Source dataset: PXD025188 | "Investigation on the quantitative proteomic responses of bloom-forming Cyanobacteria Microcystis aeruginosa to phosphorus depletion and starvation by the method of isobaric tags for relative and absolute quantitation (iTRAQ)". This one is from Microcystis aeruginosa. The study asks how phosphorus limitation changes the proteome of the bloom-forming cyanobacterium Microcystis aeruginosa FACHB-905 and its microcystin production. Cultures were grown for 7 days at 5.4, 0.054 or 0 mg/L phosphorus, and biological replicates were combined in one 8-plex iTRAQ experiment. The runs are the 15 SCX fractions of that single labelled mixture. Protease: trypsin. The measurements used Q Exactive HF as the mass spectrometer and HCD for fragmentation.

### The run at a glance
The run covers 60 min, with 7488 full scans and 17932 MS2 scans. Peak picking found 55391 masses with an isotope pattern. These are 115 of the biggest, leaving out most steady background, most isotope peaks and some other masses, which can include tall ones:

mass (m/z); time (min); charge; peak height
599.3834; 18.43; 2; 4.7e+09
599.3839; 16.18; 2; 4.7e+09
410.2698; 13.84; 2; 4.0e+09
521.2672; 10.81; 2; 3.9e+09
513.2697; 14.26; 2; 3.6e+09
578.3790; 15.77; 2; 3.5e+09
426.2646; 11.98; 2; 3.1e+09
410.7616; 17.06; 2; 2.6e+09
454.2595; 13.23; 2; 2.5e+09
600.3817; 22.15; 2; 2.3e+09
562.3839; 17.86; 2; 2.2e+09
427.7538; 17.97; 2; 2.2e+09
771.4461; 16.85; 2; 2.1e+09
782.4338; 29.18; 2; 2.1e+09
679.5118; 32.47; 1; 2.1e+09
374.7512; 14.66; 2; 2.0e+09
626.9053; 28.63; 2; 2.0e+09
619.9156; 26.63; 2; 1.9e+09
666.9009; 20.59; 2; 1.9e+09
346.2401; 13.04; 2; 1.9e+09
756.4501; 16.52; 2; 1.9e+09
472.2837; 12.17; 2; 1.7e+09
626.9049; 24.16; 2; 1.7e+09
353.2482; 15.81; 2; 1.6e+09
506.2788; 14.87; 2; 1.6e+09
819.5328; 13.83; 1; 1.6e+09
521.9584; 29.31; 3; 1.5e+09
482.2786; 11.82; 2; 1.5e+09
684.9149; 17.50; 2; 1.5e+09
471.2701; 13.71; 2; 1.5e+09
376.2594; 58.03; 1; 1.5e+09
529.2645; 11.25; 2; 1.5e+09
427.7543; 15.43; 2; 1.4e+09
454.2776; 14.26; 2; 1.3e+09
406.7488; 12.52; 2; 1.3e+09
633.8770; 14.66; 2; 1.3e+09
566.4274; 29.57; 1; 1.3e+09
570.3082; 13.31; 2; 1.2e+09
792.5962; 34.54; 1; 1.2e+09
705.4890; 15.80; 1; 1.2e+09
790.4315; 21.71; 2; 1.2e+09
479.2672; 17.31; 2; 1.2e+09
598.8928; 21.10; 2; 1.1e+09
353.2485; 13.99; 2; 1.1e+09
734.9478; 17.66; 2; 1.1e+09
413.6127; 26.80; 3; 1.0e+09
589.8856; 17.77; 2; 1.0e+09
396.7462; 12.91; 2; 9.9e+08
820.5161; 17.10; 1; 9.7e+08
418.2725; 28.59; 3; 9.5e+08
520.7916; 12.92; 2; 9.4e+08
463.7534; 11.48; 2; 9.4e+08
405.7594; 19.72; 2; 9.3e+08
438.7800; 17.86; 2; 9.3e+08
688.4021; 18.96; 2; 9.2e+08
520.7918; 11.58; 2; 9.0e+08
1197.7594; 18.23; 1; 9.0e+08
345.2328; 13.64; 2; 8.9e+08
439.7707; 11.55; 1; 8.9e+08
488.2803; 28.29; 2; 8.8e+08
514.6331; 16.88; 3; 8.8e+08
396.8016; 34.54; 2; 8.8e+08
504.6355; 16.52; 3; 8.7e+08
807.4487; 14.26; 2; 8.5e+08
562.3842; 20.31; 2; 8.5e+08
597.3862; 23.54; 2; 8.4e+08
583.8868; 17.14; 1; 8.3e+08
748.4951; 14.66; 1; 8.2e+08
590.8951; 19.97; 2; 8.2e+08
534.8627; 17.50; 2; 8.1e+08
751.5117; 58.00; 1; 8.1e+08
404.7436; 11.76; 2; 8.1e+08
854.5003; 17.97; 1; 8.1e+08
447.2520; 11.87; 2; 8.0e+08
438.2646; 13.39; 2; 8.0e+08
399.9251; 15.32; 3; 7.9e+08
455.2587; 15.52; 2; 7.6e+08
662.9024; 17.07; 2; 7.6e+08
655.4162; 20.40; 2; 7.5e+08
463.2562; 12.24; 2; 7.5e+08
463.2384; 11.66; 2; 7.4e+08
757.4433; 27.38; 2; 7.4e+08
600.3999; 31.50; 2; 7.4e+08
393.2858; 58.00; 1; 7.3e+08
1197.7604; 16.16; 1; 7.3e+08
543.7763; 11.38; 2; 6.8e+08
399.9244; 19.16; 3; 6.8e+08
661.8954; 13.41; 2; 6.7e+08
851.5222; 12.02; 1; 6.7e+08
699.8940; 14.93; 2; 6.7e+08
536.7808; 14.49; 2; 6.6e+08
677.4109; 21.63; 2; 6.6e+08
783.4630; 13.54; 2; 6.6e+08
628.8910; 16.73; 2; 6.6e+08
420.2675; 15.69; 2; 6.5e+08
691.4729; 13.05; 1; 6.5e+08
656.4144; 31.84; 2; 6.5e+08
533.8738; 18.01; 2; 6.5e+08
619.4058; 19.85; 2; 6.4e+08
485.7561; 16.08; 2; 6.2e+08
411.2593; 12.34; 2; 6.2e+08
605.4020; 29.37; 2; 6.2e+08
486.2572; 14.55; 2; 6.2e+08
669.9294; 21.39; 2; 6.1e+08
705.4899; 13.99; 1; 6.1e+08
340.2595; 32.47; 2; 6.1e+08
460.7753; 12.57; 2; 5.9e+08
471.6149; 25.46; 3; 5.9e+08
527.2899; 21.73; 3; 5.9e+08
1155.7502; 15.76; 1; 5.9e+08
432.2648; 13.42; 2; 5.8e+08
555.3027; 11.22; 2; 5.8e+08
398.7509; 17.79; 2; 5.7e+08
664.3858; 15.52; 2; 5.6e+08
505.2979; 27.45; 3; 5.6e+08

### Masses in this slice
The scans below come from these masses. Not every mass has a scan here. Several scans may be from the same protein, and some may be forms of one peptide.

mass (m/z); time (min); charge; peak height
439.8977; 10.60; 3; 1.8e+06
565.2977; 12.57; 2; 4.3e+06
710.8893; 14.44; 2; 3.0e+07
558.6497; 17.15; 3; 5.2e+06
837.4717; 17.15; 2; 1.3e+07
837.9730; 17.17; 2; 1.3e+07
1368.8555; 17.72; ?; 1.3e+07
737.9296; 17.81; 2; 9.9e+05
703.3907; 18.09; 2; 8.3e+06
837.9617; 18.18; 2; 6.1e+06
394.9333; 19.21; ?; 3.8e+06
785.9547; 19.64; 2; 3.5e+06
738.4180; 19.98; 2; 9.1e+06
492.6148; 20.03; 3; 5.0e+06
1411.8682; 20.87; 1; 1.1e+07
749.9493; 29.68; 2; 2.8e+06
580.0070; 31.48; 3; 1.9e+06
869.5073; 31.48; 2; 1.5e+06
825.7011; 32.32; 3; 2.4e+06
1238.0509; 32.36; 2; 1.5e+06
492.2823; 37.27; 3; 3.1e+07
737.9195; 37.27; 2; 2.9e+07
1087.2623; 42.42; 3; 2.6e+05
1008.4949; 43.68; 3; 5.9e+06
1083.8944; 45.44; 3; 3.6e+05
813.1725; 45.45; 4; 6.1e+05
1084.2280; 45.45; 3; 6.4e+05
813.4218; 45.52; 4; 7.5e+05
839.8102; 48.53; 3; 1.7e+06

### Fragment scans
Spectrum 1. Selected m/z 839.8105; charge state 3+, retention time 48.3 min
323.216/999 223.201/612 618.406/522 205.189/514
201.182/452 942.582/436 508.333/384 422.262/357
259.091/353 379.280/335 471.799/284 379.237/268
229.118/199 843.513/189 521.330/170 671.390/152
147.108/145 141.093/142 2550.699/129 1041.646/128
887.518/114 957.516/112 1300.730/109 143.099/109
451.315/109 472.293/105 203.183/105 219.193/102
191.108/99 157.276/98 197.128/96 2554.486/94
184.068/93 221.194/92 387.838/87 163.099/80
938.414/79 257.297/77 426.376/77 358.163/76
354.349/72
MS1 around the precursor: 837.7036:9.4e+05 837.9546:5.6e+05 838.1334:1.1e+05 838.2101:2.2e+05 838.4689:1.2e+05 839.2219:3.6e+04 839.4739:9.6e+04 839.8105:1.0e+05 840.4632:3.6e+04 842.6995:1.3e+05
Peptide: (+304.21)-SILPAGVVEEIFASQYGK(+304.21) as its M+1 isotope
Chance of being right: 0.90
Fragment matches: y1+ at 451.315; y2+ at 508.333; y3+ at 671.390; y6+ at 957.516; b3+ at 618.406; b6+ at 843.513; b7+ at 942.582; b8+ at 1041.646

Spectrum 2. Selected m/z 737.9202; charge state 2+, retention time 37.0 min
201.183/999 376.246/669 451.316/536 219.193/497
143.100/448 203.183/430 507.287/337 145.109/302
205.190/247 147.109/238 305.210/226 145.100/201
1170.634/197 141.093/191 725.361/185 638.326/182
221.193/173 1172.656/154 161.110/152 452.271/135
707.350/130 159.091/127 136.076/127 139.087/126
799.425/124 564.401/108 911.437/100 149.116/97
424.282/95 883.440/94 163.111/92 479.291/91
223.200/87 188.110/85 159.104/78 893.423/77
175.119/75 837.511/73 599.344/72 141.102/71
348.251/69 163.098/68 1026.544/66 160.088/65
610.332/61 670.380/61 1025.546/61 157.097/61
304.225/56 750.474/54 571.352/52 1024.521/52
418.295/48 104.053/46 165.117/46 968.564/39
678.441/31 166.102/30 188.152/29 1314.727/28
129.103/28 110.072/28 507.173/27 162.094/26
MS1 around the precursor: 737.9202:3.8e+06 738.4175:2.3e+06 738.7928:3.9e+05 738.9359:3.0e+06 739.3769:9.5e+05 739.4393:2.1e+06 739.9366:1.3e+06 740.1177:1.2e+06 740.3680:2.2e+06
Peptide: (+304.21)-AMMSWLK(+304.21)
Chance of being right: 0.99
Fragment matches: y1+ at 451.316; y2+ at 564.401; y3+ at 750.474; y4+ at 837.511; b1+ at 376.246; b2+ at 507.287; b3+ at 638.326; b4+ at 725.361; b5+ at 911.437; b6+ at 1024.521; b4-H2O+ at 707.350; b5-H2O+ at 893.423; a1+ at 348.251; a2+ at 479.291; a3+ at 610.332; a5+ at 883.440; imm(M) at 104.053; imm(W) at 159.091; tag ion at 305.210

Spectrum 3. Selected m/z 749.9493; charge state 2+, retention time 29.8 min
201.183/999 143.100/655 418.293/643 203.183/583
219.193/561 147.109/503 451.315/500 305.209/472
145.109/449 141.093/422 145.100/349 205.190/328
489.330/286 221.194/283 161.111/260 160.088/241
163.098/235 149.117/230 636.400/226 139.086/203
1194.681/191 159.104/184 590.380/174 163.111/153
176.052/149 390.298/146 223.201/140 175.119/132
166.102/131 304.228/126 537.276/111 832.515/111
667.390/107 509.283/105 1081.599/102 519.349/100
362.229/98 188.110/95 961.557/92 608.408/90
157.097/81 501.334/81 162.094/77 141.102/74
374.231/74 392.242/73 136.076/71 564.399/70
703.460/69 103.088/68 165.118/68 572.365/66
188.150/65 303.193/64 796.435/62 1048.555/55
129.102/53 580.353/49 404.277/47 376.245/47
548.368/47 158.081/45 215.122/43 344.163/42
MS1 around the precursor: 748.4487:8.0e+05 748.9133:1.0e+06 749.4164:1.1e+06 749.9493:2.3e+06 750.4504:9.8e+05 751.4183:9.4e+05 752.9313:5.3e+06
Peptide: (+304.21)-LTALESEK(+304.21)
Chance of being right: 0.99
Fragment matches: y1+ at 451.315; y2+ at 580.353; y3+ at 667.390; y4+ at 796.435; y7+ at 1081.599; b1+ at 418.293; b2+ at 519.349; b3+ at 590.380; b4+ at 703.460; b5+ at 832.515; b2-H2O+ at 501.334; b3-H2O+ at 572.365; a1+ at 390.298; tag ion at 305.209

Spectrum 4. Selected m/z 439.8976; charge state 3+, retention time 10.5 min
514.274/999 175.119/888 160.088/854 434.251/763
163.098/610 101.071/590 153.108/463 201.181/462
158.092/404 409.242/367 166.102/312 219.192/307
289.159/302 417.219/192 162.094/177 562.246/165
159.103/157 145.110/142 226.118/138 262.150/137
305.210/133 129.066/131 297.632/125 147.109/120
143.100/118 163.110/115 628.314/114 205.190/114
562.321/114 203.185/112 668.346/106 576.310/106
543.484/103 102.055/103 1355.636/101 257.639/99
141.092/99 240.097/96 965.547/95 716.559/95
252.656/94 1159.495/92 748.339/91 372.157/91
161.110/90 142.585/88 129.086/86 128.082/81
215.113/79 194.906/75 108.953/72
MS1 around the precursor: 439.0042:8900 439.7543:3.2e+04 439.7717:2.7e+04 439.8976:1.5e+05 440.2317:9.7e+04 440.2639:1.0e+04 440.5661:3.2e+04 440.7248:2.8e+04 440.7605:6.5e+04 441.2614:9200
Peptide: (+304.21)-EQQNPQGGR
Chance of being right: 0.99
Fragment matches: y1+ at 175.119; y3+ at 289.159; y4+ at 417.219; y5+ at 514.274; y5++ at 257.639; y6+ at 628.314; b1+ at 434.251; b2+ at 562.321; y1-NH3+ at 158.092; y2-NH3+ at 215.113; imm(Q) at 101.071; imm(E) at 102.055; tag ion at 305.210

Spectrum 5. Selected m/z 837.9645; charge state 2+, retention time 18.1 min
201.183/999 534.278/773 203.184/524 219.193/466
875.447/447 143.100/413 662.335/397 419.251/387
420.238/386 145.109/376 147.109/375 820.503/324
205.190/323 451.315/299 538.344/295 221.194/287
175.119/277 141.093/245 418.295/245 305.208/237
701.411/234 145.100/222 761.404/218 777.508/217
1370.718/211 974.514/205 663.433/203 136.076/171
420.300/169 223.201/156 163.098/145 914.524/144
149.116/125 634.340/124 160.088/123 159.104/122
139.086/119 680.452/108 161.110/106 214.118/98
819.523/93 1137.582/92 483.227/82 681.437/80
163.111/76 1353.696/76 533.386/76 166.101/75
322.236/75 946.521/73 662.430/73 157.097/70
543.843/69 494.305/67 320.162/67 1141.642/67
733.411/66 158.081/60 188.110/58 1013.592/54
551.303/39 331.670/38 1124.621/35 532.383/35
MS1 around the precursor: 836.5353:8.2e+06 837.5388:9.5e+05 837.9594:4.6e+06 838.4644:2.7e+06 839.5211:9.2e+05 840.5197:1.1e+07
Peptide: (+304.21)-NN(+0.98)QVNVYSK(+304.21)
Chance of being right: 0.50
Next best: (+304.21)-N(+0.98)NQVNVYSK(+304.21) (0.45)
Fragment matches, taking the likeliest candidate: y1+ at 451.315; y2+ at 538.344; y3+ at 701.411; y5+ at 914.524; y6+ at 1013.592; y7+ at 1141.642; b1+ at 419.251; b2+ at 534.278; b3+ at 662.335; b4+ at 761.404; b5+ at 875.447; b6+ at 974.514; b7+ at 1137.582; y7-NH3+ at 1124.621; a3+ at 634.340; a4+ at 733.411; a6+ at 946.521; imm(Y) at 136.076; tag ion at 305.208

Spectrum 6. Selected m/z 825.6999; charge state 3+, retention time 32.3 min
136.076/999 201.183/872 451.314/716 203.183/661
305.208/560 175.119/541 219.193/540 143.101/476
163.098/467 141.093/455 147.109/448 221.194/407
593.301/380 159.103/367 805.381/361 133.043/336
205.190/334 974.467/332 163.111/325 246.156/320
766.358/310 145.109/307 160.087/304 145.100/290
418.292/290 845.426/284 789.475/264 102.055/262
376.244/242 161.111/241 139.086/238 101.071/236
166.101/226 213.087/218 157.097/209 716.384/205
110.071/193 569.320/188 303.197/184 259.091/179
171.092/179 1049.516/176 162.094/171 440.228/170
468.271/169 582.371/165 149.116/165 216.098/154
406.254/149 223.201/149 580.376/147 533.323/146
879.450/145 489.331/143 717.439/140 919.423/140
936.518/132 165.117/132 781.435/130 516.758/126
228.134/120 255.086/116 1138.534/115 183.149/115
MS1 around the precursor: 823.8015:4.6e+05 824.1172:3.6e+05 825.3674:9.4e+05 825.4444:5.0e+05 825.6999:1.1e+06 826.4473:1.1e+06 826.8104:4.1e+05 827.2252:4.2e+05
Peptide: (+304.21)-TYFEEYC(+57.02)QENPDAFEAR as its M+2 isotope
Chance of being right: 0.95
Fragment matches: y1+ at 175.119; y2+ at 246.156; y5+ at 593.301; y7+ at 805.381; y8+ at 919.423; b1+ at 406.254; b2+ at 569.320; b3+ at 716.384; b4+ at 845.426; b5+ at 974.467; imm(Q) at 101.071; imm(E) at 102.055; imm(C(cam)) at 133.043; imm(Y) at 136.076; tag ion at 305.208

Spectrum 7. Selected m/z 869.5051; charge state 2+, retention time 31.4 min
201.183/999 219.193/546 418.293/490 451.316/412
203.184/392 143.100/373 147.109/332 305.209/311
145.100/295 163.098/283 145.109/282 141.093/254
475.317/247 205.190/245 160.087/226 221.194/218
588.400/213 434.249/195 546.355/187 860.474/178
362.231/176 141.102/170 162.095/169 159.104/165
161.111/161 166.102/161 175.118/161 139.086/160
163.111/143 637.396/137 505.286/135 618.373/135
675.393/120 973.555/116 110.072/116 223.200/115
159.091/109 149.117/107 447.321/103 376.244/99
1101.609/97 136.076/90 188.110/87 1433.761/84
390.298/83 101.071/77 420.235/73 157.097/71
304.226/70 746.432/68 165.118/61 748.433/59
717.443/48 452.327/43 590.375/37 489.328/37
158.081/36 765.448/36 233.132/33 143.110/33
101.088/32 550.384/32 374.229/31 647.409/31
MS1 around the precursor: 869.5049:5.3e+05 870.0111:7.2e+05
Peptide: (+304.21)-LQEANLQWK(+304.21)
Chance of being right: 0.99
Fragment matches: y1+ at 451.316; y2+ at 637.396; y3+ at 765.448; b1+ at 418.293; b2+ at 546.355; b3+ at 675.393; b4+ at 746.432; b5+ at 860.474; b6+ at 973.555; b7+ at 1101.609; y3-NH3+ at 748.433; a1+ at 390.298; a3+ at 647.409; imm(Q) at 101.071; imm(W) at 159.091; tag ion at 305.209

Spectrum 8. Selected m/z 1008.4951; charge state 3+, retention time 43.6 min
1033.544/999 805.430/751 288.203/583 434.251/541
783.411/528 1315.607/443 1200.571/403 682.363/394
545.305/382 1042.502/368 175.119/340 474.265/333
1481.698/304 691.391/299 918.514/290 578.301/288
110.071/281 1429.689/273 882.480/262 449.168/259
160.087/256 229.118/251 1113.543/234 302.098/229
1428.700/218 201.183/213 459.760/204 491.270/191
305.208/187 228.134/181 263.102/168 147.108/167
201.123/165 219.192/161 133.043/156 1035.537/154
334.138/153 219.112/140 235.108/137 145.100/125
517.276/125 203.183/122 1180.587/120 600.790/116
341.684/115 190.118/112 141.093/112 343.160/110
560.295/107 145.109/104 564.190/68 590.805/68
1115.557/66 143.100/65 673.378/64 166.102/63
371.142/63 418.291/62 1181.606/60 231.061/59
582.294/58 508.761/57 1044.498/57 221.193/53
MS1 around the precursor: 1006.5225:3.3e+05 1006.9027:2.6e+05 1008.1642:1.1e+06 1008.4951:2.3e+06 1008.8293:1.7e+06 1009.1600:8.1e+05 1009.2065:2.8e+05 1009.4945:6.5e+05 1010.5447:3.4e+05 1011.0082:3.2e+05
Peptide: (+304.21)-EGSLNLDFADDIIDSAC(+57.02)VTHAGEIR as its M+1 isotope
Chance of being right: 0.99
Fragment matches: y1+ at 175.119; y2+ at 288.203; y4+ at 474.265; y5+ at 545.305; y6+ at 682.363; y6++ at 341.684; y7+ at 783.411; y8+ at 882.480; y9+ at 1042.502; y10+ at 1113.543; y11+ at 1200.571; y11++ at 600.790; y12+ at 1315.607; y13+ at 1428.700; b1+ at 434.251; b2+ at 491.270; b3+ at 578.301; b4+ at 691.391; b5+ at 805.430; b6+ at 918.514; b7+ at 1033.544; b11+ at 1481.698; b3-H2O+ at 560.295; b4-H2O+ at 673.378; internal-SL at 201.123; internal-FA at 219.112; internal-LN at 228.134; internal-LD at 229.118; internal-DD at 231.061; internal-DF-CO at 235.108; internal-DF at 263.102; internal-ADD at 302.098; internal-DFA at 334.138; internal-NLD at 343.160; internal-DFAD at 449.168; imm(H) at 110.071; imm(C(cam)) at 133.043

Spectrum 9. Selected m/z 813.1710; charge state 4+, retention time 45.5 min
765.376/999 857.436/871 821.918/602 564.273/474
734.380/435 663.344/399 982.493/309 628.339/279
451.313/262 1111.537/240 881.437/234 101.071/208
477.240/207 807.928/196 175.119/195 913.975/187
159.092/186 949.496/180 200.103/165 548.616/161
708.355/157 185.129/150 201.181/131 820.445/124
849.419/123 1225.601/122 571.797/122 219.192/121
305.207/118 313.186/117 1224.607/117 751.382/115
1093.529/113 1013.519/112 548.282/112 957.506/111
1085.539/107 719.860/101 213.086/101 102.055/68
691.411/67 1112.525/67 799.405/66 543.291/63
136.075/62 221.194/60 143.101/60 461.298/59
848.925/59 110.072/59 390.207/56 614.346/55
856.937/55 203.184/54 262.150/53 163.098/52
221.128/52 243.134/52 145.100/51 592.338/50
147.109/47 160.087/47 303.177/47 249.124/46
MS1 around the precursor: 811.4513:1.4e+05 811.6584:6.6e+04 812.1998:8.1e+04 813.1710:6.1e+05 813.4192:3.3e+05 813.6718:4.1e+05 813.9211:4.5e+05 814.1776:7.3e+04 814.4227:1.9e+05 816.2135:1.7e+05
Peptide: (+304.21)-GVMVEHQGLC(+57.02)NLALAQIQ(+0.98)TFAVSSQSR
Chance of being right: 0.85
Fragment matches: y1+ at 175.119; y2+ at 262.150; y3+ at 390.207; y4+ at 477.240; y5+ at 564.273; y6+ at 663.344; y7+ at 734.380; y8+ at 881.437; y9+ at 982.493; y10+ at 1111.537; y11+ at 1224.607; b2+ at 461.298; b3+ at 592.338; b4+ at 691.411; b5+ at 820.445; b6+ at 957.506; b7++ at 543.291; b8++ at 571.797; b9++ at 628.339; b10++ at 708.355; b11++ at 765.376; b12++ at 821.918; b13++ at 857.436; b14++ at 913.975; b15++ at 949.496; b16++ at 1013.519; y10-H2O+ at 1093.529; b13-NH3++ at 848.925; internal-LA at 185.129; internal-AQ at 200.103; internal-TF-CO at 221.128; internal-IQ(+0.98) at 243.134; internal-TF at 249.124; internal-LAQ at 313.186; imm(Q) at 101.071; imm(E) at 102.055; imm(H) at 110.072; y11+ isotope at 1225.601

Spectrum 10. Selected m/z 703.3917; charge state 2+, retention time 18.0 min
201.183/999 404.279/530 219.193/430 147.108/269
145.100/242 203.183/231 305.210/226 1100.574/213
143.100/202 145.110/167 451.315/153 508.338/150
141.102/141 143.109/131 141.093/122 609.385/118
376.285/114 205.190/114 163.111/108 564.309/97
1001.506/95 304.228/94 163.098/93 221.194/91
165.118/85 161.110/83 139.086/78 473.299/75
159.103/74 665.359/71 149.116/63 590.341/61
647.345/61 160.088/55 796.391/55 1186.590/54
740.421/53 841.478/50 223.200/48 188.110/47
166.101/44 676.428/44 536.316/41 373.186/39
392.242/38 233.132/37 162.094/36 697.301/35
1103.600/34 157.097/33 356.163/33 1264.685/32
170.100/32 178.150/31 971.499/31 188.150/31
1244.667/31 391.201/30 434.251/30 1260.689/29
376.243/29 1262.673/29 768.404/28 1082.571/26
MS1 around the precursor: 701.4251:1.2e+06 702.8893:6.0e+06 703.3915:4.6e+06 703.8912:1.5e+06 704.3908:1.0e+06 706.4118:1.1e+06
Peptide: (+304.21)-VC(+57.02)TMTGK(+304.21) as its M+1 isotope
Chance of being right: 0.99
Fragment matches: y1+ at 451.315; y2+ at 508.338; y3+ at 609.385; y4+ at 740.421; y5+ at 841.478; y6+ at 1001.506; b1+ at 404.279; b2+ at 564.309; b3+ at 665.359; b4+ at 796.391; b3-H2O+ at 647.345; a1+ at 376.285; a2+ at 536.316; a4+ at 768.404; tag ion at 305.210

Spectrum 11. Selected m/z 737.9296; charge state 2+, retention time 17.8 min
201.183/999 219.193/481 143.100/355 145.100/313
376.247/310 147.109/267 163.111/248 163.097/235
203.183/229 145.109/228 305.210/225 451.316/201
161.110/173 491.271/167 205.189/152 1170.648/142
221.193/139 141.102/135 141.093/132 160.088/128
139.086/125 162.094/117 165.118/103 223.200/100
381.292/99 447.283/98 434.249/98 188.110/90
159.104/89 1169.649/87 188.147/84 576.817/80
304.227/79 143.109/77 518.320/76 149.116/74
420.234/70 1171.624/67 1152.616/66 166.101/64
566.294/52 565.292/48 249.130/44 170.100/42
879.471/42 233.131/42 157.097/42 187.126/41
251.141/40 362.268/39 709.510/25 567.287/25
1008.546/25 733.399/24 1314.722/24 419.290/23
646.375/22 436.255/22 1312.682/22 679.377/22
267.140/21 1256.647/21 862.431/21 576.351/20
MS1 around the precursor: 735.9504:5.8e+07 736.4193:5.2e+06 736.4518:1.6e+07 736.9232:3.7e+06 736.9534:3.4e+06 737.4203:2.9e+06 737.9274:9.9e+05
Peptide: unknown

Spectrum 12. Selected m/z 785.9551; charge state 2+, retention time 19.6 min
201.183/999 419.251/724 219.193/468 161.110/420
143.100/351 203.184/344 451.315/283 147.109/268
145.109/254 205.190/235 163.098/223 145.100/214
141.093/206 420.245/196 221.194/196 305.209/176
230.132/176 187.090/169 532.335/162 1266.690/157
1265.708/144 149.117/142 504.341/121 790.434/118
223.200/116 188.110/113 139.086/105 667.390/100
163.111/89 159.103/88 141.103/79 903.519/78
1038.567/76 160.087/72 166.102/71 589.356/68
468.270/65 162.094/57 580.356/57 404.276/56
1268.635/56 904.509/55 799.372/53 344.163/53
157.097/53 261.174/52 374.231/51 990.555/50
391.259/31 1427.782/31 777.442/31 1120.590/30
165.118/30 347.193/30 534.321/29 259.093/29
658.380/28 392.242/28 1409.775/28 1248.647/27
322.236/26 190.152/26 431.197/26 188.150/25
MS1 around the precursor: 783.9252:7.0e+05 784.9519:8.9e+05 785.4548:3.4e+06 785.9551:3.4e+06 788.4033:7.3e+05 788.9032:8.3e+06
Peptide: (+304.21)-NIGSNLSEK(+304.21) as its M+1 isotope
Chance of being right: 0.99
Fragment matches: y1+ at 451.315; y2+ at 580.356; y3+ at 667.390; y7+ at 1038.567; b1+ at 419.251; b2+ at 532.335; b3+ at 589.356; b5+ at 790.434; b6+ at 903.519; b7+ at 990.555; b4-H2O+ at 658.380; a1+ at 391.259; a2+ at 504.341; tag ion at 305.209

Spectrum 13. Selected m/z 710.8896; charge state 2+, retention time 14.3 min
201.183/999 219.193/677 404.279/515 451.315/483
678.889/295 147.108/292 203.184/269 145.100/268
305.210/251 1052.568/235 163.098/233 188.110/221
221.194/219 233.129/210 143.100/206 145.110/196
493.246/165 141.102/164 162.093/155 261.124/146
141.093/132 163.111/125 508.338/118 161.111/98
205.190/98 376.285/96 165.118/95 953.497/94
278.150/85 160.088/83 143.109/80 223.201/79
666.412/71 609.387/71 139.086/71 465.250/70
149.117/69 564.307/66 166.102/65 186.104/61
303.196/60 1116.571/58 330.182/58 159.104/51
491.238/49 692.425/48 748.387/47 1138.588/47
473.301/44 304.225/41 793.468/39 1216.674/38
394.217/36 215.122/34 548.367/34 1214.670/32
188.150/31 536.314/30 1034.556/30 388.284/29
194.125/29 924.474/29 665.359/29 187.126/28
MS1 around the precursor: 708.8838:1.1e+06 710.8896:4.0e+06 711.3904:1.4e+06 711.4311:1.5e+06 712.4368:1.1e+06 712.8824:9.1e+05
Peptide: (+304.21)-VC(+57.02)TM(+15.99)TGK(+304.21)
Chance of being right: 0.75
Fragment matches: y1+ at 451.315; y2+ at 508.338; y3+ at 609.387; b1+ at 404.279; b2+ at 564.307; b3+ at 665.359; y4-CH4SO+ at 692.425; y5-CH4SO+ at 793.468; y6-CH4SO+ at 953.497; a1+ at 376.285; a2+ at 536.314; precursor-CH4SO++ at 678.889; tag ion at 305.210

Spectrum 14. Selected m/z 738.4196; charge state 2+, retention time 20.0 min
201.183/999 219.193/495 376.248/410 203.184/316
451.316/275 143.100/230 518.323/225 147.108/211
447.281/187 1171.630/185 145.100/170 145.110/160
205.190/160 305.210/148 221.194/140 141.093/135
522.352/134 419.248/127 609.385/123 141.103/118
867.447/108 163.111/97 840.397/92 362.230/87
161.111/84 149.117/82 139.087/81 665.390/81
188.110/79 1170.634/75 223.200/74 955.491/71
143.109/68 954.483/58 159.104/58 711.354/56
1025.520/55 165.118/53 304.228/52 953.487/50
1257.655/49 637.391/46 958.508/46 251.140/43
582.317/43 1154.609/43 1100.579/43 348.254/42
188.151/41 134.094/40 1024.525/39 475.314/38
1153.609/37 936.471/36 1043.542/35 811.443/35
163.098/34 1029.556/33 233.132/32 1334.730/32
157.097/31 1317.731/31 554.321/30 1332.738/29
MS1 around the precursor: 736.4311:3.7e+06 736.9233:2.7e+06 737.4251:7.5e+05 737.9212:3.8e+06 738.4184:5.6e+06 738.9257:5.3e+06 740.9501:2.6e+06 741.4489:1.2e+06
Peptide: (+304.21)-AAAFSN(+0.98)SAK(+304.21)
Chance of being right: 0.98
Fragment matches: y1+ at 451.316; y2+ at 522.352; y3+ at 609.385; y5+ at 811.443; y6+ at 958.508; y7+ at 1029.556; y8+ at 1100.579; b1+ at 376.248; b2+ at 447.281; b3+ at 518.323; b4+ at 665.390; b6+ at 867.447; b7+ at 954.483; b8+ at 1025.520; b7-H2O+ at 936.471; a1+ at 348.254; a4+ at 637.391; tag ion at 305.210

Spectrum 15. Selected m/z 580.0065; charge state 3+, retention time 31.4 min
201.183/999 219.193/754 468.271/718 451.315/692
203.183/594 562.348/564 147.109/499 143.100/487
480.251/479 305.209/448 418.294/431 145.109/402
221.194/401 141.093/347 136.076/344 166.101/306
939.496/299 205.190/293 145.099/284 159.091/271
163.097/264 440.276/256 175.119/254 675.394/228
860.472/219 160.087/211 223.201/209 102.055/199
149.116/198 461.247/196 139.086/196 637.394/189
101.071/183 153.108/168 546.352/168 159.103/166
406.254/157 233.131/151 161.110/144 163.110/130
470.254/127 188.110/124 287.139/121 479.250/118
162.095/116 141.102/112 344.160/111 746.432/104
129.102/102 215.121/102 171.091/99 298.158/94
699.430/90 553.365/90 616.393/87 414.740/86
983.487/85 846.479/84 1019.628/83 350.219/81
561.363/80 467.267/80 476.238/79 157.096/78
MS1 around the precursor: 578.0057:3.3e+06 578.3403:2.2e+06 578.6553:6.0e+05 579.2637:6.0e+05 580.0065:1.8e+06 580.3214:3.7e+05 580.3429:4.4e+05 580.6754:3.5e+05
Same neutral mass as scan 7, at another charge and at about the same time. Recurring here: scan 7's b1+, b2+, b3+, b4+, b5+, y1+ and y2+.
Peptide: (+304.21)-LQEANLQWK(+304.21)
Chance of being right: 0.90
Fragment matches: y1+ at 451.315; y2+ at 637.394; b1+ at 418.294; b2+ at 546.352; b3+ at 675.394; b4+ at 746.432; b5+ at 860.472; imm(Q) at 101.071; imm(E) at 102.055; imm(W) at 159.091; tag ion at 305.209

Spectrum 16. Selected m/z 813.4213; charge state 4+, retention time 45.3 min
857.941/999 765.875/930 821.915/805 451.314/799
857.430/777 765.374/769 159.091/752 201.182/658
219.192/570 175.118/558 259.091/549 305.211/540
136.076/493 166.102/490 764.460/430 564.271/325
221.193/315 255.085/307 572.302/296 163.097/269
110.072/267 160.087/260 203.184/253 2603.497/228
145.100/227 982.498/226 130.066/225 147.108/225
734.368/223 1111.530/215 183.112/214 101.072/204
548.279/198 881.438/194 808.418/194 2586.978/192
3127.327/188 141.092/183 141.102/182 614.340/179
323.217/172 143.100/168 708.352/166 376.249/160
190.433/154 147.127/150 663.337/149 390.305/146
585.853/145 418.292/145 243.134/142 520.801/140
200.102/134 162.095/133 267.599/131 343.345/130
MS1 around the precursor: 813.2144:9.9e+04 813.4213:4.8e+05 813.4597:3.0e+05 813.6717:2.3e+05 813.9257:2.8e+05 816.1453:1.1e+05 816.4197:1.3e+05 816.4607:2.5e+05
Peptide: (+304.21)-GVMVEHQGLC(+57.02)NLALAQIQ(+0.98)TFAVSSQSR as its M+1 isotope
Chance of being right: 0.75
Next best: (+304.21)-GVMVEHQGLC(+57.02)NLALAQIQTFAVSSQSR as its M+2 isotope (0.10)
Fragment matches, taking the likeliest candidate: y1+ at 175.118; y5+ at 564.271; y6+ at 663.337; y7+ at 734.368; y8+ at 881.438; y9+ at 982.498; y10+ at 1111.530; b10++ at 708.352; b11++ at 765.374; b12++ at 821.915; b13++ at 857.430; imm(Q) at 101.072; imm(H) at 110.072; tag ion at 305.211; b11++ isotope at 765.875

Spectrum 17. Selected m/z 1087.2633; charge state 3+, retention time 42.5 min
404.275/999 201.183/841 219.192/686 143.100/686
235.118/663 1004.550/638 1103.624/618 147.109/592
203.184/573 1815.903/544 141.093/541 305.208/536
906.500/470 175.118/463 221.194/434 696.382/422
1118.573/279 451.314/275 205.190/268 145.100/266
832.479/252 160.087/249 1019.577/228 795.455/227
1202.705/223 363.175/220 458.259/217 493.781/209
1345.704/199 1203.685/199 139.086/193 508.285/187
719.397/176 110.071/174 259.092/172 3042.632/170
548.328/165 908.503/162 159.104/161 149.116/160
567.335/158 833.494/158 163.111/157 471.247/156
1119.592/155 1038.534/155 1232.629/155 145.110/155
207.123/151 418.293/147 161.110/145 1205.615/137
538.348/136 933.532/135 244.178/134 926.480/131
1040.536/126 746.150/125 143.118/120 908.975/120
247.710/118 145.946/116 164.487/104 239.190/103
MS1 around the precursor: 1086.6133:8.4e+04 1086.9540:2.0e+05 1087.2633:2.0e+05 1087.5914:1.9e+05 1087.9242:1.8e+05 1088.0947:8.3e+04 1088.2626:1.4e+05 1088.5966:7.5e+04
Peptide: (+304.21)-VYEVMSK(+304.21)PC(+57.02)IVINPDLGVEYVAR
Chance of being right: 0.99
Fragment matches: y1+ at 175.118; y4+ at 508.285; y8+ at 906.500; y10+ at 1118.573; y11+ at 1232.629; y12+ at 1345.704; b1+ at 404.275; b2+ at 567.335; b3+ at 696.382; b4+ at 795.455; b5+ at 926.480; b10++ at 908.503

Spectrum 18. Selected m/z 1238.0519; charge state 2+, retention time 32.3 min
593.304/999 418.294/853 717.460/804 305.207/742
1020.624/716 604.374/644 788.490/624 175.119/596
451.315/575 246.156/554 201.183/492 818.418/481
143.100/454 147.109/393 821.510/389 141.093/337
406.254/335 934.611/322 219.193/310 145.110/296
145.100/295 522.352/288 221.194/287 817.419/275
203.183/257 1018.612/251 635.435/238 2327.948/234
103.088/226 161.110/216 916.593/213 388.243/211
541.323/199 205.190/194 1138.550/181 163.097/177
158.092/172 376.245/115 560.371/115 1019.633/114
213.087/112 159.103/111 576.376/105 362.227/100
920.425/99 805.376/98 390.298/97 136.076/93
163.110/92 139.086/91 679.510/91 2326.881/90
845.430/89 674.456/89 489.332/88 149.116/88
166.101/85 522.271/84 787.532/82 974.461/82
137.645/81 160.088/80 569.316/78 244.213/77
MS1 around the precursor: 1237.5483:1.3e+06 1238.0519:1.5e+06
Peptide: (+304.21)-TYFEEYC(+57.02)QENPDAFEAR as its M+2 isotope
Chance of being right: 0.95
Fragment matches: y1+ at 175.119; y2+ at 246.156; y4+ at 522.271; y5+ at 593.304; y7+ at 805.376; b1+ at 406.254; b2+ at 569.316; b4+ at 845.430; b5+ at 974.461; y1-NH3+ at 158.092; a2+ at 541.323; imm(Y) at 136.076

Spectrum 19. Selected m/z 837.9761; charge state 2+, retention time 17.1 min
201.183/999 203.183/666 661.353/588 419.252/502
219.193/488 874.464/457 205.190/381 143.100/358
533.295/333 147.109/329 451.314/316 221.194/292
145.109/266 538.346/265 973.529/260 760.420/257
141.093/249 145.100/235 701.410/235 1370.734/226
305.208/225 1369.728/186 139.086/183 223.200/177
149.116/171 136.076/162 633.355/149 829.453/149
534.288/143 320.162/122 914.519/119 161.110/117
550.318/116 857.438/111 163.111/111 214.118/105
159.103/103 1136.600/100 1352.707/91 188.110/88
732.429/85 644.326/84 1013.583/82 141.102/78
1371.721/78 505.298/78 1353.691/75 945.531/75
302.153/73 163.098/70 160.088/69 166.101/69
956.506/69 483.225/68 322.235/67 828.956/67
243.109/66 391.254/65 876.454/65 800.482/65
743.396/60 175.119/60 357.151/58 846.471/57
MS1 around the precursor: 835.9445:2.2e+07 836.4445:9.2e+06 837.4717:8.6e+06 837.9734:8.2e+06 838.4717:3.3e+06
Peptide: (+304.21)-NNQVNVYSK(+304.21) as its M+1 isotope
Chance of being right: 0.99
Fragment matches: y1+ at 451.314; y2+ at 538.346; y3+ at 701.410; y4+ at 800.482; y5+ at 914.519; y6+ at 1013.583; b1+ at 419.252; b2+ at 533.295; b3+ at 661.353; b4+ at 760.420; b5+ at 874.464; b6+ at 973.529; b7+ at 1136.600; b3-NH3+ at 644.326; b4-NH3+ at 743.396; b5-NH3+ at 857.438; b6-NH3+ at 956.506; a1+ at 391.254; a2+ at 505.298; a3+ at 633.355; a4+ at 732.429; a5+ at 846.471; a6+ at 945.531; precursor-NH3++ at 828.956; imm(Y) at 136.076; tag ion at 305.208; precursor-NH3++ isotope at 829.453

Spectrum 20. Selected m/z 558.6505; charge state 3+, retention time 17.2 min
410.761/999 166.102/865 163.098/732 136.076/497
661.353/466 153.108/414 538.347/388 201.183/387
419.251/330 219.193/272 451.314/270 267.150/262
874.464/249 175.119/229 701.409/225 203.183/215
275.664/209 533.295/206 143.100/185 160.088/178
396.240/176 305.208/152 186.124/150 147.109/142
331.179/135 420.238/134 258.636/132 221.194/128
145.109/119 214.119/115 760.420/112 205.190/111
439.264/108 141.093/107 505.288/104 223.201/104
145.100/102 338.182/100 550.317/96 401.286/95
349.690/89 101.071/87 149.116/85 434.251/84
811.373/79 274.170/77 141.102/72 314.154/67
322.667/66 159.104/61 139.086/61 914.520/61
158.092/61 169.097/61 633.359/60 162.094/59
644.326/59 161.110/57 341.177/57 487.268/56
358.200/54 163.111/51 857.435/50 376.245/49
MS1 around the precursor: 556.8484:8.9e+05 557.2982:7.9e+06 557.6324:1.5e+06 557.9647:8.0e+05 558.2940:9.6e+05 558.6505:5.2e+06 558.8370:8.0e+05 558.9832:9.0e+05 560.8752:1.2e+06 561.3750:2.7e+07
Peptide: (+304.21)-NNQVNVYSK(+304.21)
Chance of being right: 0.99
Fragment matches: y1+ at 451.314; y2+ at 538.347; y3+ at 701.409; y5+ at 914.520; b1+ at 419.251; b2+ at 533.295; b3+ at 661.353; b4+ at 760.420; b5+ at 874.464; b3-NH3+ at 644.326; b5-NH3+ at 857.435; a3+ at 633.359; imm(Q) at 101.071; imm(Y) at 136.076

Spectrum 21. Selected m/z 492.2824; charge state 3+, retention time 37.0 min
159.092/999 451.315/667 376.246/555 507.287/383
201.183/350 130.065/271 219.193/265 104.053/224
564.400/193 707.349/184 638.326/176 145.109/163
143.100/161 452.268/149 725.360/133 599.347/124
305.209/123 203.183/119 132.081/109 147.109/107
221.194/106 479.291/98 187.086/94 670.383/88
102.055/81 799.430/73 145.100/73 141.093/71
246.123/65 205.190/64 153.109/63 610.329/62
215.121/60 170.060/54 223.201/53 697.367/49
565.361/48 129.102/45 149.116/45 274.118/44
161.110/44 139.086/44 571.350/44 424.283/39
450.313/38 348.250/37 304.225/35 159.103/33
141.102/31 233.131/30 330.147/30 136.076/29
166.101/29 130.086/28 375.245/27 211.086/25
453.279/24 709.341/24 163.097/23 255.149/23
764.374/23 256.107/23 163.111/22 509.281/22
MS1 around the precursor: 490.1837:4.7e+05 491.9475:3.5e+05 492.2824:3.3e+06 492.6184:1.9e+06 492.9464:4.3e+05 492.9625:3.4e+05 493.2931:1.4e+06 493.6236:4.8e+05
Same neutral mass as scan 2, in a different charge state and at about the same time. Recurring here: scan 2's b1+, b2+, b3+, b4+, y1+ and y2+.
Peptide: (+304.21)-AMMSWLK(+304.21)
Chance of being right: 0.98
Fragment matches: y1+ at 451.315; y2+ at 564.400; b1+ at 376.246; b2+ at 507.287; b3+ at 638.326; b4+ at 725.360; b4-H2O+ at 707.349; a1+ at 348.250; a2+ at 479.291; a3+ at 610.329; a4+ at 697.367; internal-SW-CO at 246.123; internal-SW-H2O at 256.107; internal-SW at 274.118; imm(M) at 104.053; imm(W) at 159.092; tag ion at 305.209

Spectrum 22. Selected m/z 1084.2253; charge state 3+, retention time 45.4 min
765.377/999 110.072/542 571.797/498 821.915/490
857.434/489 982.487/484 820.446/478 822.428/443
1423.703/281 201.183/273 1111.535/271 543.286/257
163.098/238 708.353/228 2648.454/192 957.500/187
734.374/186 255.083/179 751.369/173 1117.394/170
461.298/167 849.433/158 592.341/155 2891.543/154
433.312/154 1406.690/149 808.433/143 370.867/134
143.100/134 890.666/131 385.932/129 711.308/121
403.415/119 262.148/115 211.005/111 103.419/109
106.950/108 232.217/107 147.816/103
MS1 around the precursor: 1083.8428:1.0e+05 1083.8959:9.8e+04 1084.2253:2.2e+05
Peptide: (+304.21)-GVMVEHQGLC(+57.02)NLALAQIQ(+0.98)TFAVSSQSR as its M+1 isotope
Chance of being right: 0.90
Fragment matches: y2+ at 262.148; y7+ at 734.374; y9+ at 982.487; y10+ at 1111.535; y13+ at 1423.703; b2+ at 461.298; b3+ at 592.341; b5+ at 820.446; b6+ at 957.500; b7++ at 543.286; b8++ at 571.797; b10++ at 708.353; b11++ at 765.377; b12++ at 821.915; b13++ at 857.434; y13-NH3+ at 1406.690; a2+ at 433.312; imm(H) at 110.072

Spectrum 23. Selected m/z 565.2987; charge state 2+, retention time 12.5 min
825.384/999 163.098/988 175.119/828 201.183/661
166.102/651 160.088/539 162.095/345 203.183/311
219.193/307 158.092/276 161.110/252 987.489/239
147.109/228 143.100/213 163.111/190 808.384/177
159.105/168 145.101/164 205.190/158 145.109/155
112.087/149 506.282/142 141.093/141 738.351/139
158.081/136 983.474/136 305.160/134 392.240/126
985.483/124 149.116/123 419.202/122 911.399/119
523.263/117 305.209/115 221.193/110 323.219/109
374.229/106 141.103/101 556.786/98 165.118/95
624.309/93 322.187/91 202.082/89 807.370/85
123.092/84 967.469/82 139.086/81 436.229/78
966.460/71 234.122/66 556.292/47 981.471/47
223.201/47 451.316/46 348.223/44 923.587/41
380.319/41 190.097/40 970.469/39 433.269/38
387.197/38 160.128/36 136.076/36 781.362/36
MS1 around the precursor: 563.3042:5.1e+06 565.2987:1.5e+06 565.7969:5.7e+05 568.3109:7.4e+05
Peptide: (+304.21)-SNTSNFR
Chance of being right: 0.95
Fragment matches: y1+ at 175.119; y2+ at 322.187; y3+ at 436.229; y4+ at 523.263; y5+ at 624.309; y6+ at 738.351; b1+ at 392.240; b2+ at 506.282; y1-NH3+ at 158.092; y2-NH3+ at 305.160; y3-NH3+ at 419.202; precursor-H2O++ at 556.292; precursor-NH3++ at 556.786; imm(R-NH3) at 112.087

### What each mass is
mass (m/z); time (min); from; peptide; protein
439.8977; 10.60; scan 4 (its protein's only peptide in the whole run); (+304.21)-EQQNPQGGR; petH (rests on one peptide)
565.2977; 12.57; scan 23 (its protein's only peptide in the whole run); (+304.21)-SNTSNFR; Integral membrane protein, interacts with FtsH (B0JG20) (rests on one peptide)
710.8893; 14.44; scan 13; (+304.21)-VC(+57.02)TM(+15.99)TGK(+304.21) (uncertain); rpmB, if the peptide is right
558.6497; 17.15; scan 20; (+304.21)-NNQVNVYSK(+304.21); Uncharacterized protein (B0JG96)
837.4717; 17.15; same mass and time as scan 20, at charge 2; (+304.21)-NNQVNVYSK(+304.21); Uncharacterized protein (B0JG96)
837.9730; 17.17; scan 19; (+304.21)-NNQVNVYSK(+304.21) as its M+1 isotope; Uncharacterized protein (B0JG96)
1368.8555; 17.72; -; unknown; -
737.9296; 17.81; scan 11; unknown; -
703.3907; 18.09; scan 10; (+304.21)-VC(+57.02)TMTGK(+304.21) as its M+1 isotope; rpmB
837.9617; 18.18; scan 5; (+304.21)-NN(+0.98)QVNVYSK(+304.21) (site uncertain); Uncharacterized protein (B0JG96)
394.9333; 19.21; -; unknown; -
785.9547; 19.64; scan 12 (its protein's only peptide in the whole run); (+304.21)-NIGSNLSEK(+304.21) as its M+1 isotope; Integral membrane protein, interacts with FtsH (B0JG20) (rests on one peptide)
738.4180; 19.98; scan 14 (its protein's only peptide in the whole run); (+304.21)-AAAFSN(+0.98)SAK(+304.21); rplO (rests on one peptide)
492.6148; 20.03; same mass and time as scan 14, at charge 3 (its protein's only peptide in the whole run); (+304.21)-AAAFSN(+0.98)SAK(+304.21); rplO (rests on one peptide)
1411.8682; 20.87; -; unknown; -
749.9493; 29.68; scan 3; (+304.21)-LTALESEK(+304.21); gyrA
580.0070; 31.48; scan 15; (+304.21)-LQEANLQWK(+304.21); rpmB
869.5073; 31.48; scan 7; (+304.21)-LQEANLQWK(+304.21); rpmB
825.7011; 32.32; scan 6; (+304.21)-TYFEEYC(+57.02)QENPDAFEAR as its M+2 isotope; CP12 polypeptide (B0JJ31)
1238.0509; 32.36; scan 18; (+304.21)-TYFEEYC(+57.02)QENPDAFEAR as its M+2 isotope; CP12 polypeptide (B0JJ31)
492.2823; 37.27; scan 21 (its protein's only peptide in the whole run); (+304.21)-AMMSWLK(+304.21); ilvC (rests on one peptide)
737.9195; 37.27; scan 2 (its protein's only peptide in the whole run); (+304.21)-AMMSWLK(+304.21); ilvC (rests on one peptide)
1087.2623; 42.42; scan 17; (+304.21)-VYEVMSK(+304.21)PC(+57.02)IVINPDLGVEYVAR; CP12 polypeptide (B0JJ31)
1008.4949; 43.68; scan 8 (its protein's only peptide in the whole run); (+304.21)-EGSLNLDFADDIIDSAC(+57.02)VTHAGEIR as its M+1 isotope; proton-translocating NAD(P)(+) transhydrogenase (B0JKG4) (rests on one peptide)
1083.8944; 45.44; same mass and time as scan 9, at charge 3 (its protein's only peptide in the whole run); (+304.21)-GVMVEHQGLC(+57.02)NLALAQIQ(+0.98)TFAVSSQSR; mcnC (rests on one peptide)
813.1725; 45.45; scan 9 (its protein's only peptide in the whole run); (+304.21)-GVMVEHQGLC(+57.02)NLALAQIQ(+0.98)TFAVSSQSR; mcnC (rests on one peptide)
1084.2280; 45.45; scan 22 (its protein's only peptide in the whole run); (+304.21)-GVMVEHQGLC(+57.02)NLALAQIQ(+0.98)TFAVSSQSR as its M+1 isotope; mcnC (rests on one peptide)
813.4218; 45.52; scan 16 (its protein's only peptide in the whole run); (+304.21)-GVMVEHQGLC(+57.02)NLALAQIQ(+0.98)TFAVSSQSR as its M+1 isotope (uncertain); mcnC (rests on one peptide)
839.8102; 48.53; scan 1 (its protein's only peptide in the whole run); (+304.21)-SILPAGVVEEIFASQYGK(+304.21) as its M+1 isotope; Chloroplastic outer envelope membrane protein homolog (B0JQ19) (rests on one peptide)

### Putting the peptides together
- Scans 6, 17 and 18: 2 peptides of CP12 polypeptide (MAE_59170, B0JJ31). These scans cover residues 64-86 and 177-193 of its 197 residues.
- Scans 7, 10 and 15: 2 peptides of Large ribosomal subunit protein bL28 (rpmB, B0JLJ8). These scans cover residues 4-10 and 28-36 of its 78 residues. Scan 13 may belong here too.
- Scans 12 and 23: 2 peptides of Integral membrane protein, interacts with FtsH (MAE_22030, B0JG20). These scans cover residues 2-8 and 136-144 of its 242 residues.